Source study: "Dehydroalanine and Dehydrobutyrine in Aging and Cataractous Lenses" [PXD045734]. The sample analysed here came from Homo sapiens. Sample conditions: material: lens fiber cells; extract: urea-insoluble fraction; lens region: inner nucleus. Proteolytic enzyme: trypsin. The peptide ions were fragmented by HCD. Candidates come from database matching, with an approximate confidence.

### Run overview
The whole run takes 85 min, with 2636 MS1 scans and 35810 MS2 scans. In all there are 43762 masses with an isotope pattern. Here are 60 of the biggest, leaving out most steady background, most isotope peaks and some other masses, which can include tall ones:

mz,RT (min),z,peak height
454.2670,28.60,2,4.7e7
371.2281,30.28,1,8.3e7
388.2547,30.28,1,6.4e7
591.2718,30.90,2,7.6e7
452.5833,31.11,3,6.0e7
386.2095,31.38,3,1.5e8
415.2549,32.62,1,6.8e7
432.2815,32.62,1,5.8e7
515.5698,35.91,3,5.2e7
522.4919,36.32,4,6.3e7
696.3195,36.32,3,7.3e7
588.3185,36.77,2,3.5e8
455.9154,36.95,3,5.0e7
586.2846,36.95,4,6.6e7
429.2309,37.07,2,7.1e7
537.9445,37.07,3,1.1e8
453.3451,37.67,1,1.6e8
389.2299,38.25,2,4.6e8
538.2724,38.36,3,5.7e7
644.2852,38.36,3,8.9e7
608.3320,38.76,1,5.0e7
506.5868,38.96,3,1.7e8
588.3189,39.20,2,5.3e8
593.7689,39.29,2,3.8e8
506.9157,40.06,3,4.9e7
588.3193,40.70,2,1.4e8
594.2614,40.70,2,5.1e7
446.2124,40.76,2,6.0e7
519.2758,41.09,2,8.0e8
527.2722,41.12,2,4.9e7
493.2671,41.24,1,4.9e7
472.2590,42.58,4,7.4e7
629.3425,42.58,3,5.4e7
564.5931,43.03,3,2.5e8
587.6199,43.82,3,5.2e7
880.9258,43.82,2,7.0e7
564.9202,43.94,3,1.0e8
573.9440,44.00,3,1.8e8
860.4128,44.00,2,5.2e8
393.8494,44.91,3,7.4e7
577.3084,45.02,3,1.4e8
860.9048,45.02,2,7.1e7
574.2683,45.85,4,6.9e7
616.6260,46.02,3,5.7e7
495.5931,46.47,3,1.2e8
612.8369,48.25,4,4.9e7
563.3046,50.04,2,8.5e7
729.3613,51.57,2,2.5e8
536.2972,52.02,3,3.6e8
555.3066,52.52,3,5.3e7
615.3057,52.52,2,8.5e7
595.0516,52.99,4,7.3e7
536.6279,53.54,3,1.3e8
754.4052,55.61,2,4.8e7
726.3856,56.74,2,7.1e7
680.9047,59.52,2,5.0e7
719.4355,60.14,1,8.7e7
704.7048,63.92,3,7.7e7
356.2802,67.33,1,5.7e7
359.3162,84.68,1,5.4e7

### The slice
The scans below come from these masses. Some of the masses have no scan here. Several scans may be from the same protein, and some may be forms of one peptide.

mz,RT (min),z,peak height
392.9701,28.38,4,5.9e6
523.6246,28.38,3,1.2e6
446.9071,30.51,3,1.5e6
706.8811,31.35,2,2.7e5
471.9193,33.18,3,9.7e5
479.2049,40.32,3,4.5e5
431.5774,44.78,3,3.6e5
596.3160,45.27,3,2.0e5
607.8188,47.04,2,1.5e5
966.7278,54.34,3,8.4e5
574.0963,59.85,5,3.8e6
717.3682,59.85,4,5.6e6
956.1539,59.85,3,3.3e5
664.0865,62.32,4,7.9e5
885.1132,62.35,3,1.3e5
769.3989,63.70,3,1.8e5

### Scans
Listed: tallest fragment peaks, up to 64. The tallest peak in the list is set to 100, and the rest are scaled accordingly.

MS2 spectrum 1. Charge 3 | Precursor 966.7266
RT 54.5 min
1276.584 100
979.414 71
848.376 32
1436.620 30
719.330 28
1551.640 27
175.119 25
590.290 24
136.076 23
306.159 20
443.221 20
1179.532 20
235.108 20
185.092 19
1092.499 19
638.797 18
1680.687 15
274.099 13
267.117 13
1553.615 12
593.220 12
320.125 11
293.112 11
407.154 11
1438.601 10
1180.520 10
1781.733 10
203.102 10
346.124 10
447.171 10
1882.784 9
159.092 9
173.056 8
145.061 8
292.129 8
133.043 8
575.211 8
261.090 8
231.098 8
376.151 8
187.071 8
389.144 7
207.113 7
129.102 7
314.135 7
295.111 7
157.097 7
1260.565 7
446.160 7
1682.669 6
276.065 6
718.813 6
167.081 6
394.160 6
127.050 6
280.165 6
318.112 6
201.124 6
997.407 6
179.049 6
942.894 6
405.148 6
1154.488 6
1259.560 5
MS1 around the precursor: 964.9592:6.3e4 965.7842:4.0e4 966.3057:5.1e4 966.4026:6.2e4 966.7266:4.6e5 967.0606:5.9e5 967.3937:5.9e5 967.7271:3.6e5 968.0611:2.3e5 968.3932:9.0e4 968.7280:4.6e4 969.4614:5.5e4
Assigned peaks:
175.119	y1
306.159	y2
443.221	y3
590.290	y4
719.330	y5
848.376	y6
979.414	y7
1092.499	y8
1179.532	y9
1276.584	y10
638.797	y10 2+
1436.620	y11
718.813	y11 2+
1551.640	y12
1680.687	y13
1781.733	y14
1882.784	y15
173.056	b2
320.125	b3
407.154	b4
1259.560	y10-NH3
997.407	y16-H2O 2+
389.144	b4-H2O
575.211	b6-NH3
145.061	a2
292.129	a3
157.097	PS-CO internal
167.081	PS-H2O internal
185.092	PS internal
201.124	SI internal
203.102	TT internal
207.113	FS-CO internal
231.098	ET internal
235.108	FS internal
261.090	ME internal
267.117	MY-CO internal
276.065	DC(cam) internal
293.112	YE internal
295.111	MY internal
346.124	TED internal
376.151	YET-H2O internal
394.160	YET internal
447.171	TTED internal
133.043	imm C(cam)
136.076	imm Y
1260.565	y10-NH3 M+1
Ranking:
* GDFSGQMYETTEDC(cam)PSIMEQ(deam)FHMR with an M+1 precursor, about even, 55%
* GDFSGQ(deam)MYETTEDC(cam)PSIMEQ(deam)FHMR, less likely, 35%
The extra dalton could be deamidation or an isotope peak.
Protein: Gamma-crystallin S (CRYGS, P22914)

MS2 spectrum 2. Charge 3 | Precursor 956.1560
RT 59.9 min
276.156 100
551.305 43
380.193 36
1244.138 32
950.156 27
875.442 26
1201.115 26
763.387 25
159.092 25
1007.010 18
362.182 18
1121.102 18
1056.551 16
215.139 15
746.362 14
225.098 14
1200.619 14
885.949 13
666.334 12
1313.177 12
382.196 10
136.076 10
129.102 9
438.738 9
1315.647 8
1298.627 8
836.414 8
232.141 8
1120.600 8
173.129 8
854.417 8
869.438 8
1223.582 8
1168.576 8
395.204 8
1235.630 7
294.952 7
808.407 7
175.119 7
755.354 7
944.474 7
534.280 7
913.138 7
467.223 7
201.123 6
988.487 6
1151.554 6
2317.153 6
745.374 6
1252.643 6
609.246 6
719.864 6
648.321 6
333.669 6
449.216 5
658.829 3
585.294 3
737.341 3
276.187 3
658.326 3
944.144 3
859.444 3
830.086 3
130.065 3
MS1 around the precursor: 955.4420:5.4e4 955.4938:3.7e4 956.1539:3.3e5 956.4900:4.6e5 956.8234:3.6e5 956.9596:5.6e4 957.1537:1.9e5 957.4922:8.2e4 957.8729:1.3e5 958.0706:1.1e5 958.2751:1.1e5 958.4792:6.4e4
Assigned peaks:
175.119	y1
232.141	y2
551.305	y4
276.156	y4 2+
666.334	y5
333.669	y5 2+
763.387	y6
382.196	y6 2+
438.738	y7 2+
1168.576	y9
1315.647	y10
658.326	y10 2+
885.949	y14 2+
1007.010	y16 2+
1056.551	y17 2+
1120.600	y18 2+
1200.619	y19 2+
1244.138	y20 2+
875.442	y21 3+
913.138	y22 3+
380.193	b3
467.223	b4
755.354	b6
854.417	b7
1252.643	b11
719.864	b12 2+
534.280	y4-NH3
746.362	y6-NH3
859.444	y7-NH3
988.487	y8-NH3
1151.554	y9-NH3
1298.627	y10-NH3
362.182	b3-H2O
449.216	b4-H2O
609.246	b5-H2O
737.341	b6-H2O
836.414	b7-H2O
215.139	a2
950.156	prec-H2O 3+
225.098	HS internal
136.076	imm Y
159.092	imm W
658.829	y10 2+ M+1
1121.102	y18 2+ M+1
1201.115	y19 2+ M+1
Ranking:
* EIHSC(cam)KVLEGVWIFYELPN(deam)YRGR, almost certain, 99%
Protein: Gamma-crystallin S (CRYGS, P22914)

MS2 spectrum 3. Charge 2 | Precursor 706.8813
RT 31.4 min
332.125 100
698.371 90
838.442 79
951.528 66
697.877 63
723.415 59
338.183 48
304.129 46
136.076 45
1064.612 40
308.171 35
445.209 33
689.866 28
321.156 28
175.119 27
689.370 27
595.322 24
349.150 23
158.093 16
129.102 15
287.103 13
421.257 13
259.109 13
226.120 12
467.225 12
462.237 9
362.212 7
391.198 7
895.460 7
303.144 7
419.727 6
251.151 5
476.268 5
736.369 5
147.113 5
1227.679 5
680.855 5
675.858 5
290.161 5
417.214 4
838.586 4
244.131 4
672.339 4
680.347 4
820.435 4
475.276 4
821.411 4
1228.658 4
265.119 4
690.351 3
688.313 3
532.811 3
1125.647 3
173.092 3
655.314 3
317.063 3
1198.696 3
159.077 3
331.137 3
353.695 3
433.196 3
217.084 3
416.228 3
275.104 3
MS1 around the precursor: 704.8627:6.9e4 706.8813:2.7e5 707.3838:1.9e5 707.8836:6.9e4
Assigned peaks:
175.119	y1
338.183	y2
467.225	y3
595.322	y4
723.415	y5
362.212	y5 2+
838.442	y6
419.727	y6 2+
951.528	y7
476.268	y7 2+
1064.612	y8
532.811	y8 2+
1227.679	y9
349.150	b2
462.237	b3
690.351	b5
353.695	y5-NH3 2+
820.435	y6-H2O
821.411	y6-NH3
331.137	b2-H2O
332.125	b2-NH3
445.209	b3-NH3
672.339	b5-H2O
158.093	a1
321.156	a2
697.877	prec-H2O 2+
698.371	prec-NH3 2+
244.131	DK internal
136.076	imm Y
Ranking:
* (cam)-QYLLDKKEYR, more likely than not, 80%
* another sequence or form, less likely, 20%
Protein: Gamma-crystallin S (CRYGS, P22914), if the peptide is right

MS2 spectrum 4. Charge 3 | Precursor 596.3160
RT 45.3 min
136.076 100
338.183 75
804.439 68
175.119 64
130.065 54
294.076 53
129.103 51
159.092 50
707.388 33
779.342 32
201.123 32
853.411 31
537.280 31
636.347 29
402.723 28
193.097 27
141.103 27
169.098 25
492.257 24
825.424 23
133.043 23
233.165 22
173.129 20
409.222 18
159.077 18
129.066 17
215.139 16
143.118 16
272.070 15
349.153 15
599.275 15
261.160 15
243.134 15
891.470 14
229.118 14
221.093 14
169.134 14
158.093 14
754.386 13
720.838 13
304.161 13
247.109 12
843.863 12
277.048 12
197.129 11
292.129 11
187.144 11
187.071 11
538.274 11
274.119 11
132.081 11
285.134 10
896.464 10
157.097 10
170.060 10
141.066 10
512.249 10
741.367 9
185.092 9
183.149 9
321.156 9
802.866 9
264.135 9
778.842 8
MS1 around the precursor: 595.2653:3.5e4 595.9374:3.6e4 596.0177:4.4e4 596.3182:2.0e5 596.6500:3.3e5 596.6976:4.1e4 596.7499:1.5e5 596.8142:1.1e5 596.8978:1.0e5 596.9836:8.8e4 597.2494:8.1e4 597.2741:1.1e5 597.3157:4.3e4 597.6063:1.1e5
Assigned peaks:
175.119	y1
409.222	y3
537.280	y4
636.347	y5
707.388	y6
804.439	y7
402.723	y7 2+
891.470	y8
754.386	b6
825.424	b7
896.464	b8
492.257	b9 2+
158.093	y1-NH3
159.092	imm W
Ranking:
* KPID(cam)WGAASPAVQSFR, about even, 50%
* (cam)-KPIDWGAASPAVQSFR, less likely, 10%
* K(cam)PIDWGAASPAVQSFR, less likely, 10%
* another sequence or form, less likely, 30%
Positional isomers that this scan does not fully resolve.
Protein: Gamma-crystallin S (CRYGS, P22914), if the peptide is right

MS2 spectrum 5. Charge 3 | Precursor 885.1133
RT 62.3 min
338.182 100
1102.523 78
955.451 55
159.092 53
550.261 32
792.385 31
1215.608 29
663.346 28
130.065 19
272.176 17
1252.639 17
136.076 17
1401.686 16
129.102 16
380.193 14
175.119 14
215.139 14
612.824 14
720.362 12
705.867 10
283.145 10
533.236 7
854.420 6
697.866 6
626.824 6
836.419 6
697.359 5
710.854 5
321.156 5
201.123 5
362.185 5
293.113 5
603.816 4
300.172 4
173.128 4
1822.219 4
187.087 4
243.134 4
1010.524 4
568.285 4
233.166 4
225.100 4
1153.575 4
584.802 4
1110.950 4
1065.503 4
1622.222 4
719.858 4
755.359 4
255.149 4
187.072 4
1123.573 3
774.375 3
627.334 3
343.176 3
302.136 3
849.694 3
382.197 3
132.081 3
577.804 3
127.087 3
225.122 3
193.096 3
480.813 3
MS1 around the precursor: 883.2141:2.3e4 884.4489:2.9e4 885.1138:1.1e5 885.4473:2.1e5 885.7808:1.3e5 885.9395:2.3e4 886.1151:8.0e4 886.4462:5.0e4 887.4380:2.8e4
Relative to scan 2, the neutral mass is about 213.13 Da lighter. Recurring here: that scan's b3, b6, b7, b11, b12 2+ and y1. Shifted by that mass: scan 2's y4 to 338.182 (y2 here), y6 to 550.261 (y4 here), y9 to 955.451 (y7 here), y10 to 1102.523 (y8 here).
Assigned peaks:
175.119	y1
338.182	y2
550.261	y4
663.346	y5
792.385	y6
955.451	y7
1102.523	y8
1215.608	y9
1401.686	y10
243.134	b2
380.193	b3
755.359	b6
854.420	b7
1153.575	b10
1252.639	b11
626.824	b11 2+
719.858	b12 2+
321.156	y2-NH3
533.236	y4-NH3
774.375	y6-H2O
225.122	b2-H2O
362.185	b3-H2O
568.285	b10-H2O 2+
710.854	b12-H2O 2+
215.139	a2
187.072	EG internal
225.100	HS internal
272.176	WI-CO internal
293.113	YE internal
300.172	WI internal
343.176	GVW internal
136.076	imm Y
159.092	imm W
Ranking:
* EIHSC(cam)KVLEGVWIFYELPN(deam)YR, almost certain, 99%
Protein: Gamma-crystallin S (CRYGS, P22914)

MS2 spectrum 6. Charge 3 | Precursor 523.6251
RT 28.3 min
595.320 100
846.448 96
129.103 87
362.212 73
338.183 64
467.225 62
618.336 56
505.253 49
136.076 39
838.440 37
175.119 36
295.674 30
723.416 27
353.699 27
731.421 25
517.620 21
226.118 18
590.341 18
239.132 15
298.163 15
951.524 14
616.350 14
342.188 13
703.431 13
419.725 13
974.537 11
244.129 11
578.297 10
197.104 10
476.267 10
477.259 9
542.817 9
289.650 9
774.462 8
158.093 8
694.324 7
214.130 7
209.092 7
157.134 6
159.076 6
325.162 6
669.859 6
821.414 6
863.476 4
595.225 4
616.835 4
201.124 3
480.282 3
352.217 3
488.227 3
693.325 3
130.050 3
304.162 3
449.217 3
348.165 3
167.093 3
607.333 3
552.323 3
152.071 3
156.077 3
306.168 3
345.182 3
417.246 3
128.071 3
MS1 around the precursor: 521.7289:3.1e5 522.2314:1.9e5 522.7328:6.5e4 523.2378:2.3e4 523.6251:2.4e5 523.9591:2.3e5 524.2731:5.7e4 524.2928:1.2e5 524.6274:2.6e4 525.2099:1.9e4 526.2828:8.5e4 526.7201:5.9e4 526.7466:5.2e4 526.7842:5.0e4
Assigned peaks:
175.119	y1
338.183	y2
467.225	y3
595.320	y4
298.163	y4 2+
723.416	y5
362.212	y5 2+
838.440	y6
419.725	y6 2+
951.524	y7
476.267	y7 2+
214.130	b2
342.188	b3
505.253	b4
618.336	b5
731.421	b6
846.448	b7
974.537	b8
616.350	b10 2+
158.093	y1-NH3
449.217	y3-H2O
578.297	y4-NH3
289.650	y4-NH3 2+
353.699	y5-NH3 2+
821.414	y6-NH3
669.859	y10-NH3 2+
197.104	b2-NH3
325.162	b3-NH3
488.227	b4-NH3
542.817	b9-H2O 2+
607.333	b10-H2O 2+
477.259	a4
590.341	a5
517.620	prec-H2O 3+
244.129	DK internal
136.076	imm Y
Ranking:
* GRQYLLDKKEYR, almost certain, 99%
Protein: Gamma-crystallin S (CRYGS, P22914)

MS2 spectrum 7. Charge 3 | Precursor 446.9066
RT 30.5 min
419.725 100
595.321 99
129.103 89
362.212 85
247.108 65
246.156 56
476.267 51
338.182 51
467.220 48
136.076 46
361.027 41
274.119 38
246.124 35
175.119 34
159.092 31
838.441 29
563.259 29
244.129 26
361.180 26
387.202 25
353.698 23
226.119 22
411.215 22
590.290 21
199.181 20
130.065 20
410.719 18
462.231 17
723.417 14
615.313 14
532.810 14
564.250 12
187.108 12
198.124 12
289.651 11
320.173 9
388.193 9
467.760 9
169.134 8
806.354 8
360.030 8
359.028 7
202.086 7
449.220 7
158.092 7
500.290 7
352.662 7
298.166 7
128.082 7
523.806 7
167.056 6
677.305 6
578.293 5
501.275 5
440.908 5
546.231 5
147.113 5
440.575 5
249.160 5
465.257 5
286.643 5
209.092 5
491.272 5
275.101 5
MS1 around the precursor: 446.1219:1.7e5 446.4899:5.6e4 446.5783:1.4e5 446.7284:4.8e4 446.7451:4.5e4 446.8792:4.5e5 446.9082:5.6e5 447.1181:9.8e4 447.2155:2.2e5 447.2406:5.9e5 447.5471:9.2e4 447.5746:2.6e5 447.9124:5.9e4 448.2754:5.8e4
Compared with scan 6, the neutral mass is about 230.16 Da lighter. Recurring here: scan 6's y3, y4, y4 2+, y5, y5 2+, y6, y6 2+ and y7 2+. Shifted by that mass: scan 6's b4 to 275.101 (b2 here), b6 to 501.275 (b4 here).
Assigned peaks:
175.119	y1
338.182	y2
467.220	y3
595.321	y4
298.166	y4 2+
723.417	y5
362.212	y5 2+
838.441	y6
419.725	y6 2+
476.267	y7 2+
532.810	y8 2+
275.101	b2
501.275	b4
158.092	y1-NH3
320.173	y2-H2O
578.293	y4-NH3
289.651	y4-NH3 2+
353.698	y5-NH3 2+
410.719	y6-H2O 2+
411.215	y6-NH3 2+
523.806	y8-H2O 2+
247.108	a2
440.908	prec-H2O 3+
244.129	DK internal
136.076	imm Y
Ranking:
* (pyro)-QYLLDKKEYR, almost certain, 99%
Protein: Gamma-crystallin S (CRYGS, P22914)

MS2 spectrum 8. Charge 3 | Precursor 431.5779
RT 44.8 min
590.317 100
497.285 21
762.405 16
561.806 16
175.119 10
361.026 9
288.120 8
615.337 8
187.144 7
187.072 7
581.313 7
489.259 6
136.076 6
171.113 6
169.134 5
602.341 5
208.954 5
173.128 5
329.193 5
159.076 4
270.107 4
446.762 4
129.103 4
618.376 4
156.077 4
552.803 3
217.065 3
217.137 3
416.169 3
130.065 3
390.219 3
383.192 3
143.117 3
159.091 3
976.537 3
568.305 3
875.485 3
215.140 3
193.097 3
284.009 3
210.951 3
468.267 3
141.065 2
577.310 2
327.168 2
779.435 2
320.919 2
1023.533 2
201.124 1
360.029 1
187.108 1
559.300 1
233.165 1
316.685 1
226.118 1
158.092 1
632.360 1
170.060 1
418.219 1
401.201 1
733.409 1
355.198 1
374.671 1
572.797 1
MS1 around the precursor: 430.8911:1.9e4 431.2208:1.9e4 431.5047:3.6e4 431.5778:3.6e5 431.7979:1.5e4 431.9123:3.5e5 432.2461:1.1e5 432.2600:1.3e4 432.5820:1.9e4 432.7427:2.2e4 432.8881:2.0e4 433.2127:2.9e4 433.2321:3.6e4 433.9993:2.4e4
Assigned peaks:
175.119	y1
329.193	y3
632.360	y5
316.685	y5 2+
779.435	y6
390.219	y6 2+
446.762	y7 2+
497.285	y8 2+
561.806	y9 2+
590.317	y10 2+
171.113	b2
401.201	b4
158.092	y1-NH3
468.267	y4-NH3
615.337	y5-NH3
762.405	y6-NH3
875.485	y7-NH3
976.537	y8-NH3
552.803	y9-H2O 2+
581.313	y10-H2O 2+
383.192	b4-H2O
143.117	a2
159.076	GE-CO internal
187.072	GE internal
187.144	TI-CO internal
215.140	TI internal
270.107	GET-H2O internal
288.120	GET internal
Ranking:
* IGETIFFRGPR, almost certain, 99%
Protein: NADH-cytochrome b5 reductase 2 (CYB5R2, Q6BCY4)

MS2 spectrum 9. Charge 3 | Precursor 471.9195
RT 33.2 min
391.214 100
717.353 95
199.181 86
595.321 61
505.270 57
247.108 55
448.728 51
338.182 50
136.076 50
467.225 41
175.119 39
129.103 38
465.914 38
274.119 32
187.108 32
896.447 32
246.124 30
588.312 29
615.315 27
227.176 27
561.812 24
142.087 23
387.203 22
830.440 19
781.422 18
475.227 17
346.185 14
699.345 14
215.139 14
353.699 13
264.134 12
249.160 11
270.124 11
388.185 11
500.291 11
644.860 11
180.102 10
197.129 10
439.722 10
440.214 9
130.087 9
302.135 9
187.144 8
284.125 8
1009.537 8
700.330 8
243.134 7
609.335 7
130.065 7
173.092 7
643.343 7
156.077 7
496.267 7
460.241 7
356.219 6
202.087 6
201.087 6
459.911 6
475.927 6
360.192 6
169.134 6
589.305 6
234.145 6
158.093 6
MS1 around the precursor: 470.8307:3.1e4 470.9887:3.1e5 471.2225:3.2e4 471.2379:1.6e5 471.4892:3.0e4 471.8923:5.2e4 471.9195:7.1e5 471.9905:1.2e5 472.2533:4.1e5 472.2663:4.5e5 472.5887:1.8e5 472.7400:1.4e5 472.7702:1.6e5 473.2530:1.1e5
Compared with scan 7, this peptide measures about 75.04 Da heavier. Recurring here: scan 7's y1, y2, y3 and y4.
Assigned peaks:
175.119	y1
338.182	y2
467.225	y3
595.321	y4
781.422	y5
391.214	y5 2+
896.447	y6
448.728	y6 2+
1009.537	y7
505.270	y7 2+
561.812	y8 2+
643.343	y9 2+
158.093	y1-NH3
439.722	y6-H2O 2+
440.214	y6-NH3 2+
496.267	y7-H2O 2+
274.119	b2-H2O
387.203	b3-H2O
388.185	b3-NH3
500.291	b4-H2O
615.315	b5-H2O
264.134	a2
465.914	prec-H2O 3+
199.181	LL-CO internal
227.176	LL internal
302.135	DK(cm) internal
136.076	imm Y
Ranking:
* QYLLDK(cm)KEYR, more likely than not, 75%
* another sequence or form, less likely, 25%
Protein: Gamma-crystallin S (CRYGS, P22914), if the peptide is right

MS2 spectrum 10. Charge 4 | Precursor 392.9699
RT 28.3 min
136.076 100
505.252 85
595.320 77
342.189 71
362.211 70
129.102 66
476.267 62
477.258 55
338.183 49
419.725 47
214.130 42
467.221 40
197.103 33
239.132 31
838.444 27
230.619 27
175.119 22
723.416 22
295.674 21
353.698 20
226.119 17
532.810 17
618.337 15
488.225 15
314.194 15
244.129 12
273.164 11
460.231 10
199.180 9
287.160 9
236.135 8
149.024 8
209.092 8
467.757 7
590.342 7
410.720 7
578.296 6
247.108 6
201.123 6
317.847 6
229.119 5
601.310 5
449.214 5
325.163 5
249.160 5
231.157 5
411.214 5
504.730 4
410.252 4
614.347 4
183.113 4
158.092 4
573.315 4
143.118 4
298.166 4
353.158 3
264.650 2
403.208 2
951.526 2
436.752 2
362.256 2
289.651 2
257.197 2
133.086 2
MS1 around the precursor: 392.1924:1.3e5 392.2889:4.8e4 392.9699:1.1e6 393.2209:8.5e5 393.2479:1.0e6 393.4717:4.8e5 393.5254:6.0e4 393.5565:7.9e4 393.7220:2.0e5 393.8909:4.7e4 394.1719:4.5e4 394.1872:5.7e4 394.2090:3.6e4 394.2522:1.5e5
The same neutral mass as scan 6, at another charge and at about the same time. Recurring here: scan 6's y4, y4 2+, y5, y5 2+, y6, y6 2+, y7 and y7 2+.
Assigned peaks:
175.119	y1
338.183	y2
467.221	y3
595.320	y4
298.166	y4 2+
723.416	y5
362.211	y5 2+
838.444	y6
419.725	y6 2+
951.526	y7
476.267	y7 2+
317.847	y7 3+
532.810	y8 2+
614.347	y9 2+
214.130	b2
342.189	b3
505.252	b4
618.337	b5
158.092	y1-NH3
449.214	y3-H2O
578.296	y4-NH3
289.651	y4-NH3 2+
353.698	y5-NH3 2+
410.720	y6-H2O 2+
411.214	y6-NH3 2+
467.757	y7-NH3 2+
197.103	b2-NH3
325.163	b3-NH3
488.225	b4-NH3
601.310	b5-NH3
314.194	a3
477.258	a4
590.342	a5
201.123	LD-CO internal
229.119	LD internal
244.129	DK internal
257.197	KK internal
136.076	imm Y
Ranking:
* GRQYLLDKKEYR, almost certain, 99%
Protein: Gamma-crystallin S (CRYGS, P22914)

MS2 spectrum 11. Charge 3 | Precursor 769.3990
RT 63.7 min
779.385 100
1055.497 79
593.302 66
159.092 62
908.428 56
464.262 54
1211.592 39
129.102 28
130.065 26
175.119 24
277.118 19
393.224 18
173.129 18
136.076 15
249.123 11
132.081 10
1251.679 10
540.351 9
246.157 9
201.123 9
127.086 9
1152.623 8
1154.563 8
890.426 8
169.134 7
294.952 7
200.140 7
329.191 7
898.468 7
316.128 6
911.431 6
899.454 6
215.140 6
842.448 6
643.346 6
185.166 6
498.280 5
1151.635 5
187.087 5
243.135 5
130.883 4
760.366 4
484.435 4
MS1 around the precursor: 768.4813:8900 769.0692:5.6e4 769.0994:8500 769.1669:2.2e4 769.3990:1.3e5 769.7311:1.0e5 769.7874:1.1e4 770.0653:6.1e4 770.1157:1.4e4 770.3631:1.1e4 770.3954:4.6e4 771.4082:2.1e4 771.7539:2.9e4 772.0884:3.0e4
Assigned peaks:
175.119	y1
246.157	y2
393.224	y3
464.262	y4
593.302	y5
779.385	y6
908.428	y7
1055.497	y8
1154.563	y9
1211.592	y10
200.140	b2
540.351	b5
249.123	FE-CO internal
277.118	FE internal
316.128	EW internal
159.092	imm W
Ranking:
* AKQIVWN(deam)GPVGVFEWEAFAR with an M+1 precursor, more likely than not, 65%
* AKQ(deam)IVWN(deam)GPVGVFEWEAFAR, less likely, 15%
* another sequence or form, less likely, 20%
The extra dalton could be deamidation or an isotope peak.
Protein: Phosphoglycerate kinase 1 (PGK1, P00558), if the peptide is right

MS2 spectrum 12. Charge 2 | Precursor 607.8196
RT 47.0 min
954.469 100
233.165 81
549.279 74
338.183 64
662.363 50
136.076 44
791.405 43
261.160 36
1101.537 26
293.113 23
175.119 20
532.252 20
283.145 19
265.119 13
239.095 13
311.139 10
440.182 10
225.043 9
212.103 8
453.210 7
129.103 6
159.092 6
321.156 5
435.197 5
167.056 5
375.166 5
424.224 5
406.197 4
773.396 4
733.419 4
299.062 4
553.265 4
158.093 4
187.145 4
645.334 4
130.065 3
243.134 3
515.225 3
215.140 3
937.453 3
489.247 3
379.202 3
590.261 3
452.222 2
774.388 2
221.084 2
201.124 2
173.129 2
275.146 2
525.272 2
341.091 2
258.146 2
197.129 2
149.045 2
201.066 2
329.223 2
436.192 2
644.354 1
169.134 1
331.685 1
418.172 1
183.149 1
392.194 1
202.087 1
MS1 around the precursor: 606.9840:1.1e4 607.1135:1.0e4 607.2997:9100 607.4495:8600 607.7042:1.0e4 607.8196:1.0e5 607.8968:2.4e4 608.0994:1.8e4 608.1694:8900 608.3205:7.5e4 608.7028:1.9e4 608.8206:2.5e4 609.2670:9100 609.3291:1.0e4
Assigned peaks:
175.119	y1
338.183	y2
452.222	y3
549.279	y4
275.146	y4 2+
662.363	y5
331.685	y5 2+
791.405	y6
954.469	y7
1101.537	y8
261.160	b2
424.224	b3
553.265	b4
158.093	y1-NH3
321.156	y2-NH3
435.197	y3-NH3
532.252	y4-NH3
645.334	y5-NH3
773.396	y6-H2O
233.165	a2
525.272	a4
212.103	PN internal
215.140	EL-CO internal
243.134	EL internal
265.119	YE-CO internal
283.145	FY-CO internal
293.113	YE internal
311.139	FY internal
375.166	PNY internal
406.197	YEL internal
440.182	FYE internal
136.076	imm Y
Ranking:
* IFYELPNYR, almost certain, 99%
Protein: Gamma-crystallin S (CRYGS, P22914)

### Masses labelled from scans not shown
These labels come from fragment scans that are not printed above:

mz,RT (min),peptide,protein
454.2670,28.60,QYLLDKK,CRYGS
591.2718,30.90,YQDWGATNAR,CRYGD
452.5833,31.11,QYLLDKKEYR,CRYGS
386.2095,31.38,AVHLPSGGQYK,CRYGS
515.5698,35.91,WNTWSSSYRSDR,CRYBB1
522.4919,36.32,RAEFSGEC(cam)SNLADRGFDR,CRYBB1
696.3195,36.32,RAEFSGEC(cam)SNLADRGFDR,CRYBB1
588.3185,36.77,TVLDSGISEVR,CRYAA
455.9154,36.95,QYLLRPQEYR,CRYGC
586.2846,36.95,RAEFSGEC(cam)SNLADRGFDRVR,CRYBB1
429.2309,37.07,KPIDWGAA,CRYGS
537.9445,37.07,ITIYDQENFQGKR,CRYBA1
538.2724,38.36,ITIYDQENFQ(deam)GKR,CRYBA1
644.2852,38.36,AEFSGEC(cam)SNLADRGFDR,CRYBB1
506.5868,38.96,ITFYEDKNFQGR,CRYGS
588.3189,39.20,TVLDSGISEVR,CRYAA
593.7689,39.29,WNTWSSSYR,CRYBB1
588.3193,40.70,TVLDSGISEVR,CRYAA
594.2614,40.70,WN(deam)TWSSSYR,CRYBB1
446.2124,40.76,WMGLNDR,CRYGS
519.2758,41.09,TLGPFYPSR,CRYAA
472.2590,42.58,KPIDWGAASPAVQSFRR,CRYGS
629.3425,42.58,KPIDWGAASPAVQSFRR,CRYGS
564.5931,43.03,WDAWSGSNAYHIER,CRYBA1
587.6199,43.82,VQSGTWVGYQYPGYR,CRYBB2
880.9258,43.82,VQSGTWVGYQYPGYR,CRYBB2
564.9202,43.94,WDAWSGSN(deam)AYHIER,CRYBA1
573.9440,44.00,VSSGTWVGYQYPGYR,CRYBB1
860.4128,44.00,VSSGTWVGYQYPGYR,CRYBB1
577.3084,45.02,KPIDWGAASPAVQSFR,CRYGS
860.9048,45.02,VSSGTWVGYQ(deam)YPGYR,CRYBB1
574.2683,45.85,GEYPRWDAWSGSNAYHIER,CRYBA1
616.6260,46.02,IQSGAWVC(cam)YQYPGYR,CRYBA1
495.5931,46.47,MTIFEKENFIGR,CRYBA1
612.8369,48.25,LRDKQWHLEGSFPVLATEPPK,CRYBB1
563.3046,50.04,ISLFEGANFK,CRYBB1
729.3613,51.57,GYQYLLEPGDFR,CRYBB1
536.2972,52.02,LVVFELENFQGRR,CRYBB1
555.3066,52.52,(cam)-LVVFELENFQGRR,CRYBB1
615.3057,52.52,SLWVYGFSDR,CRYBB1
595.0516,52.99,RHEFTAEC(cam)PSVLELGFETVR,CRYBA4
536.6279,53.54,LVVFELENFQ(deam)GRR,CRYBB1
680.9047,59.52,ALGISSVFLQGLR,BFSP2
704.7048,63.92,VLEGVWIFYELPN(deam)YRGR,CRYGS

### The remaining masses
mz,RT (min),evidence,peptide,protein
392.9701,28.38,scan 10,GRQYLLDKKEYR,CRYGS
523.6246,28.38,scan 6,GRQYLLDKKEYR,CRYGS
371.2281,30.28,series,"probably a PEG-type polymer or detergent, one of a series with steps of C2H4O",-
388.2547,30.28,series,"probably a PEG-type polymer or detergent, one of a series with steps of C2H4O",-
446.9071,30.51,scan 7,(pyro)-QYLLDKKEYR,CRYGS
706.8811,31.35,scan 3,(cam)-QYLLDKKEYR (uncertain),"CRYGS, if the peptide is right"
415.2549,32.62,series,"probably a PEG-type polymer or detergent, one of a series with steps of C2H4O",-
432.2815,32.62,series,"probably a PEG-type polymer or detergent, one of a series with steps of C2H4O",-
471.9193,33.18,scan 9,QYLLDK(cm)KEYR (uncertain),"CRYGS, if the peptide is right"
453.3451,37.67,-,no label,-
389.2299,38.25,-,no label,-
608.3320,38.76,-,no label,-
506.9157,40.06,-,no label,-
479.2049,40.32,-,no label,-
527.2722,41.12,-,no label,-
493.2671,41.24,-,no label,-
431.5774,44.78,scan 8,IGETIFFRGPR,CYB5R2
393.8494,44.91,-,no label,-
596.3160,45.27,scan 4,KPID(cam)WGAASPAVQSFR (uncertain),"CRYGS, if the peptide is right"
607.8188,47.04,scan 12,IFYELPNYR,CRYGS
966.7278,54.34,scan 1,GDFSGQMYETTEDC(cam)PSIMEQ(deam)FHMR with an M+1 precursor (uncertain),CRYGS
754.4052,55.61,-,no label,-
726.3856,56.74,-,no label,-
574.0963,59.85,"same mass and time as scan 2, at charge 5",EIHSC(cam)KVLEGVWIFYELPN(deam)YRGR,CRYGS
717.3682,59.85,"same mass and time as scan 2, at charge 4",EIHSC(cam)KVLEGVWIFYELPN(deam)YRGR,CRYGS
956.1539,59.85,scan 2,EIHSC(cam)KVLEGVWIFYELPN(deam)YRGR,CRYGS
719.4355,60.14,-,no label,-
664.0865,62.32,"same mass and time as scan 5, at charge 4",EIHSC(cam)KVLEGVWIFYELPN(deam)YR,CRYGS
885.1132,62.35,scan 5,EIHSC(cam)KVLEGVWIFYELPN(deam)YR,CRYGS
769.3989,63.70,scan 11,AKQIVWN(deam)GPVGVFEWEAFAR with an M+1 precursor (uncertain),"PGK1, if the peptide is right"
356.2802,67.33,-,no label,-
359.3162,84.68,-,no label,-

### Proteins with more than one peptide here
- Scans 1, 2, 5, 6, 7, 10 and 12: 6 peptides of Gamma-crystallin S (CRYGS, P22914). These scans cover residues 102-158 of its 178 residues. Scans 3, 4 and 9 may belong here too.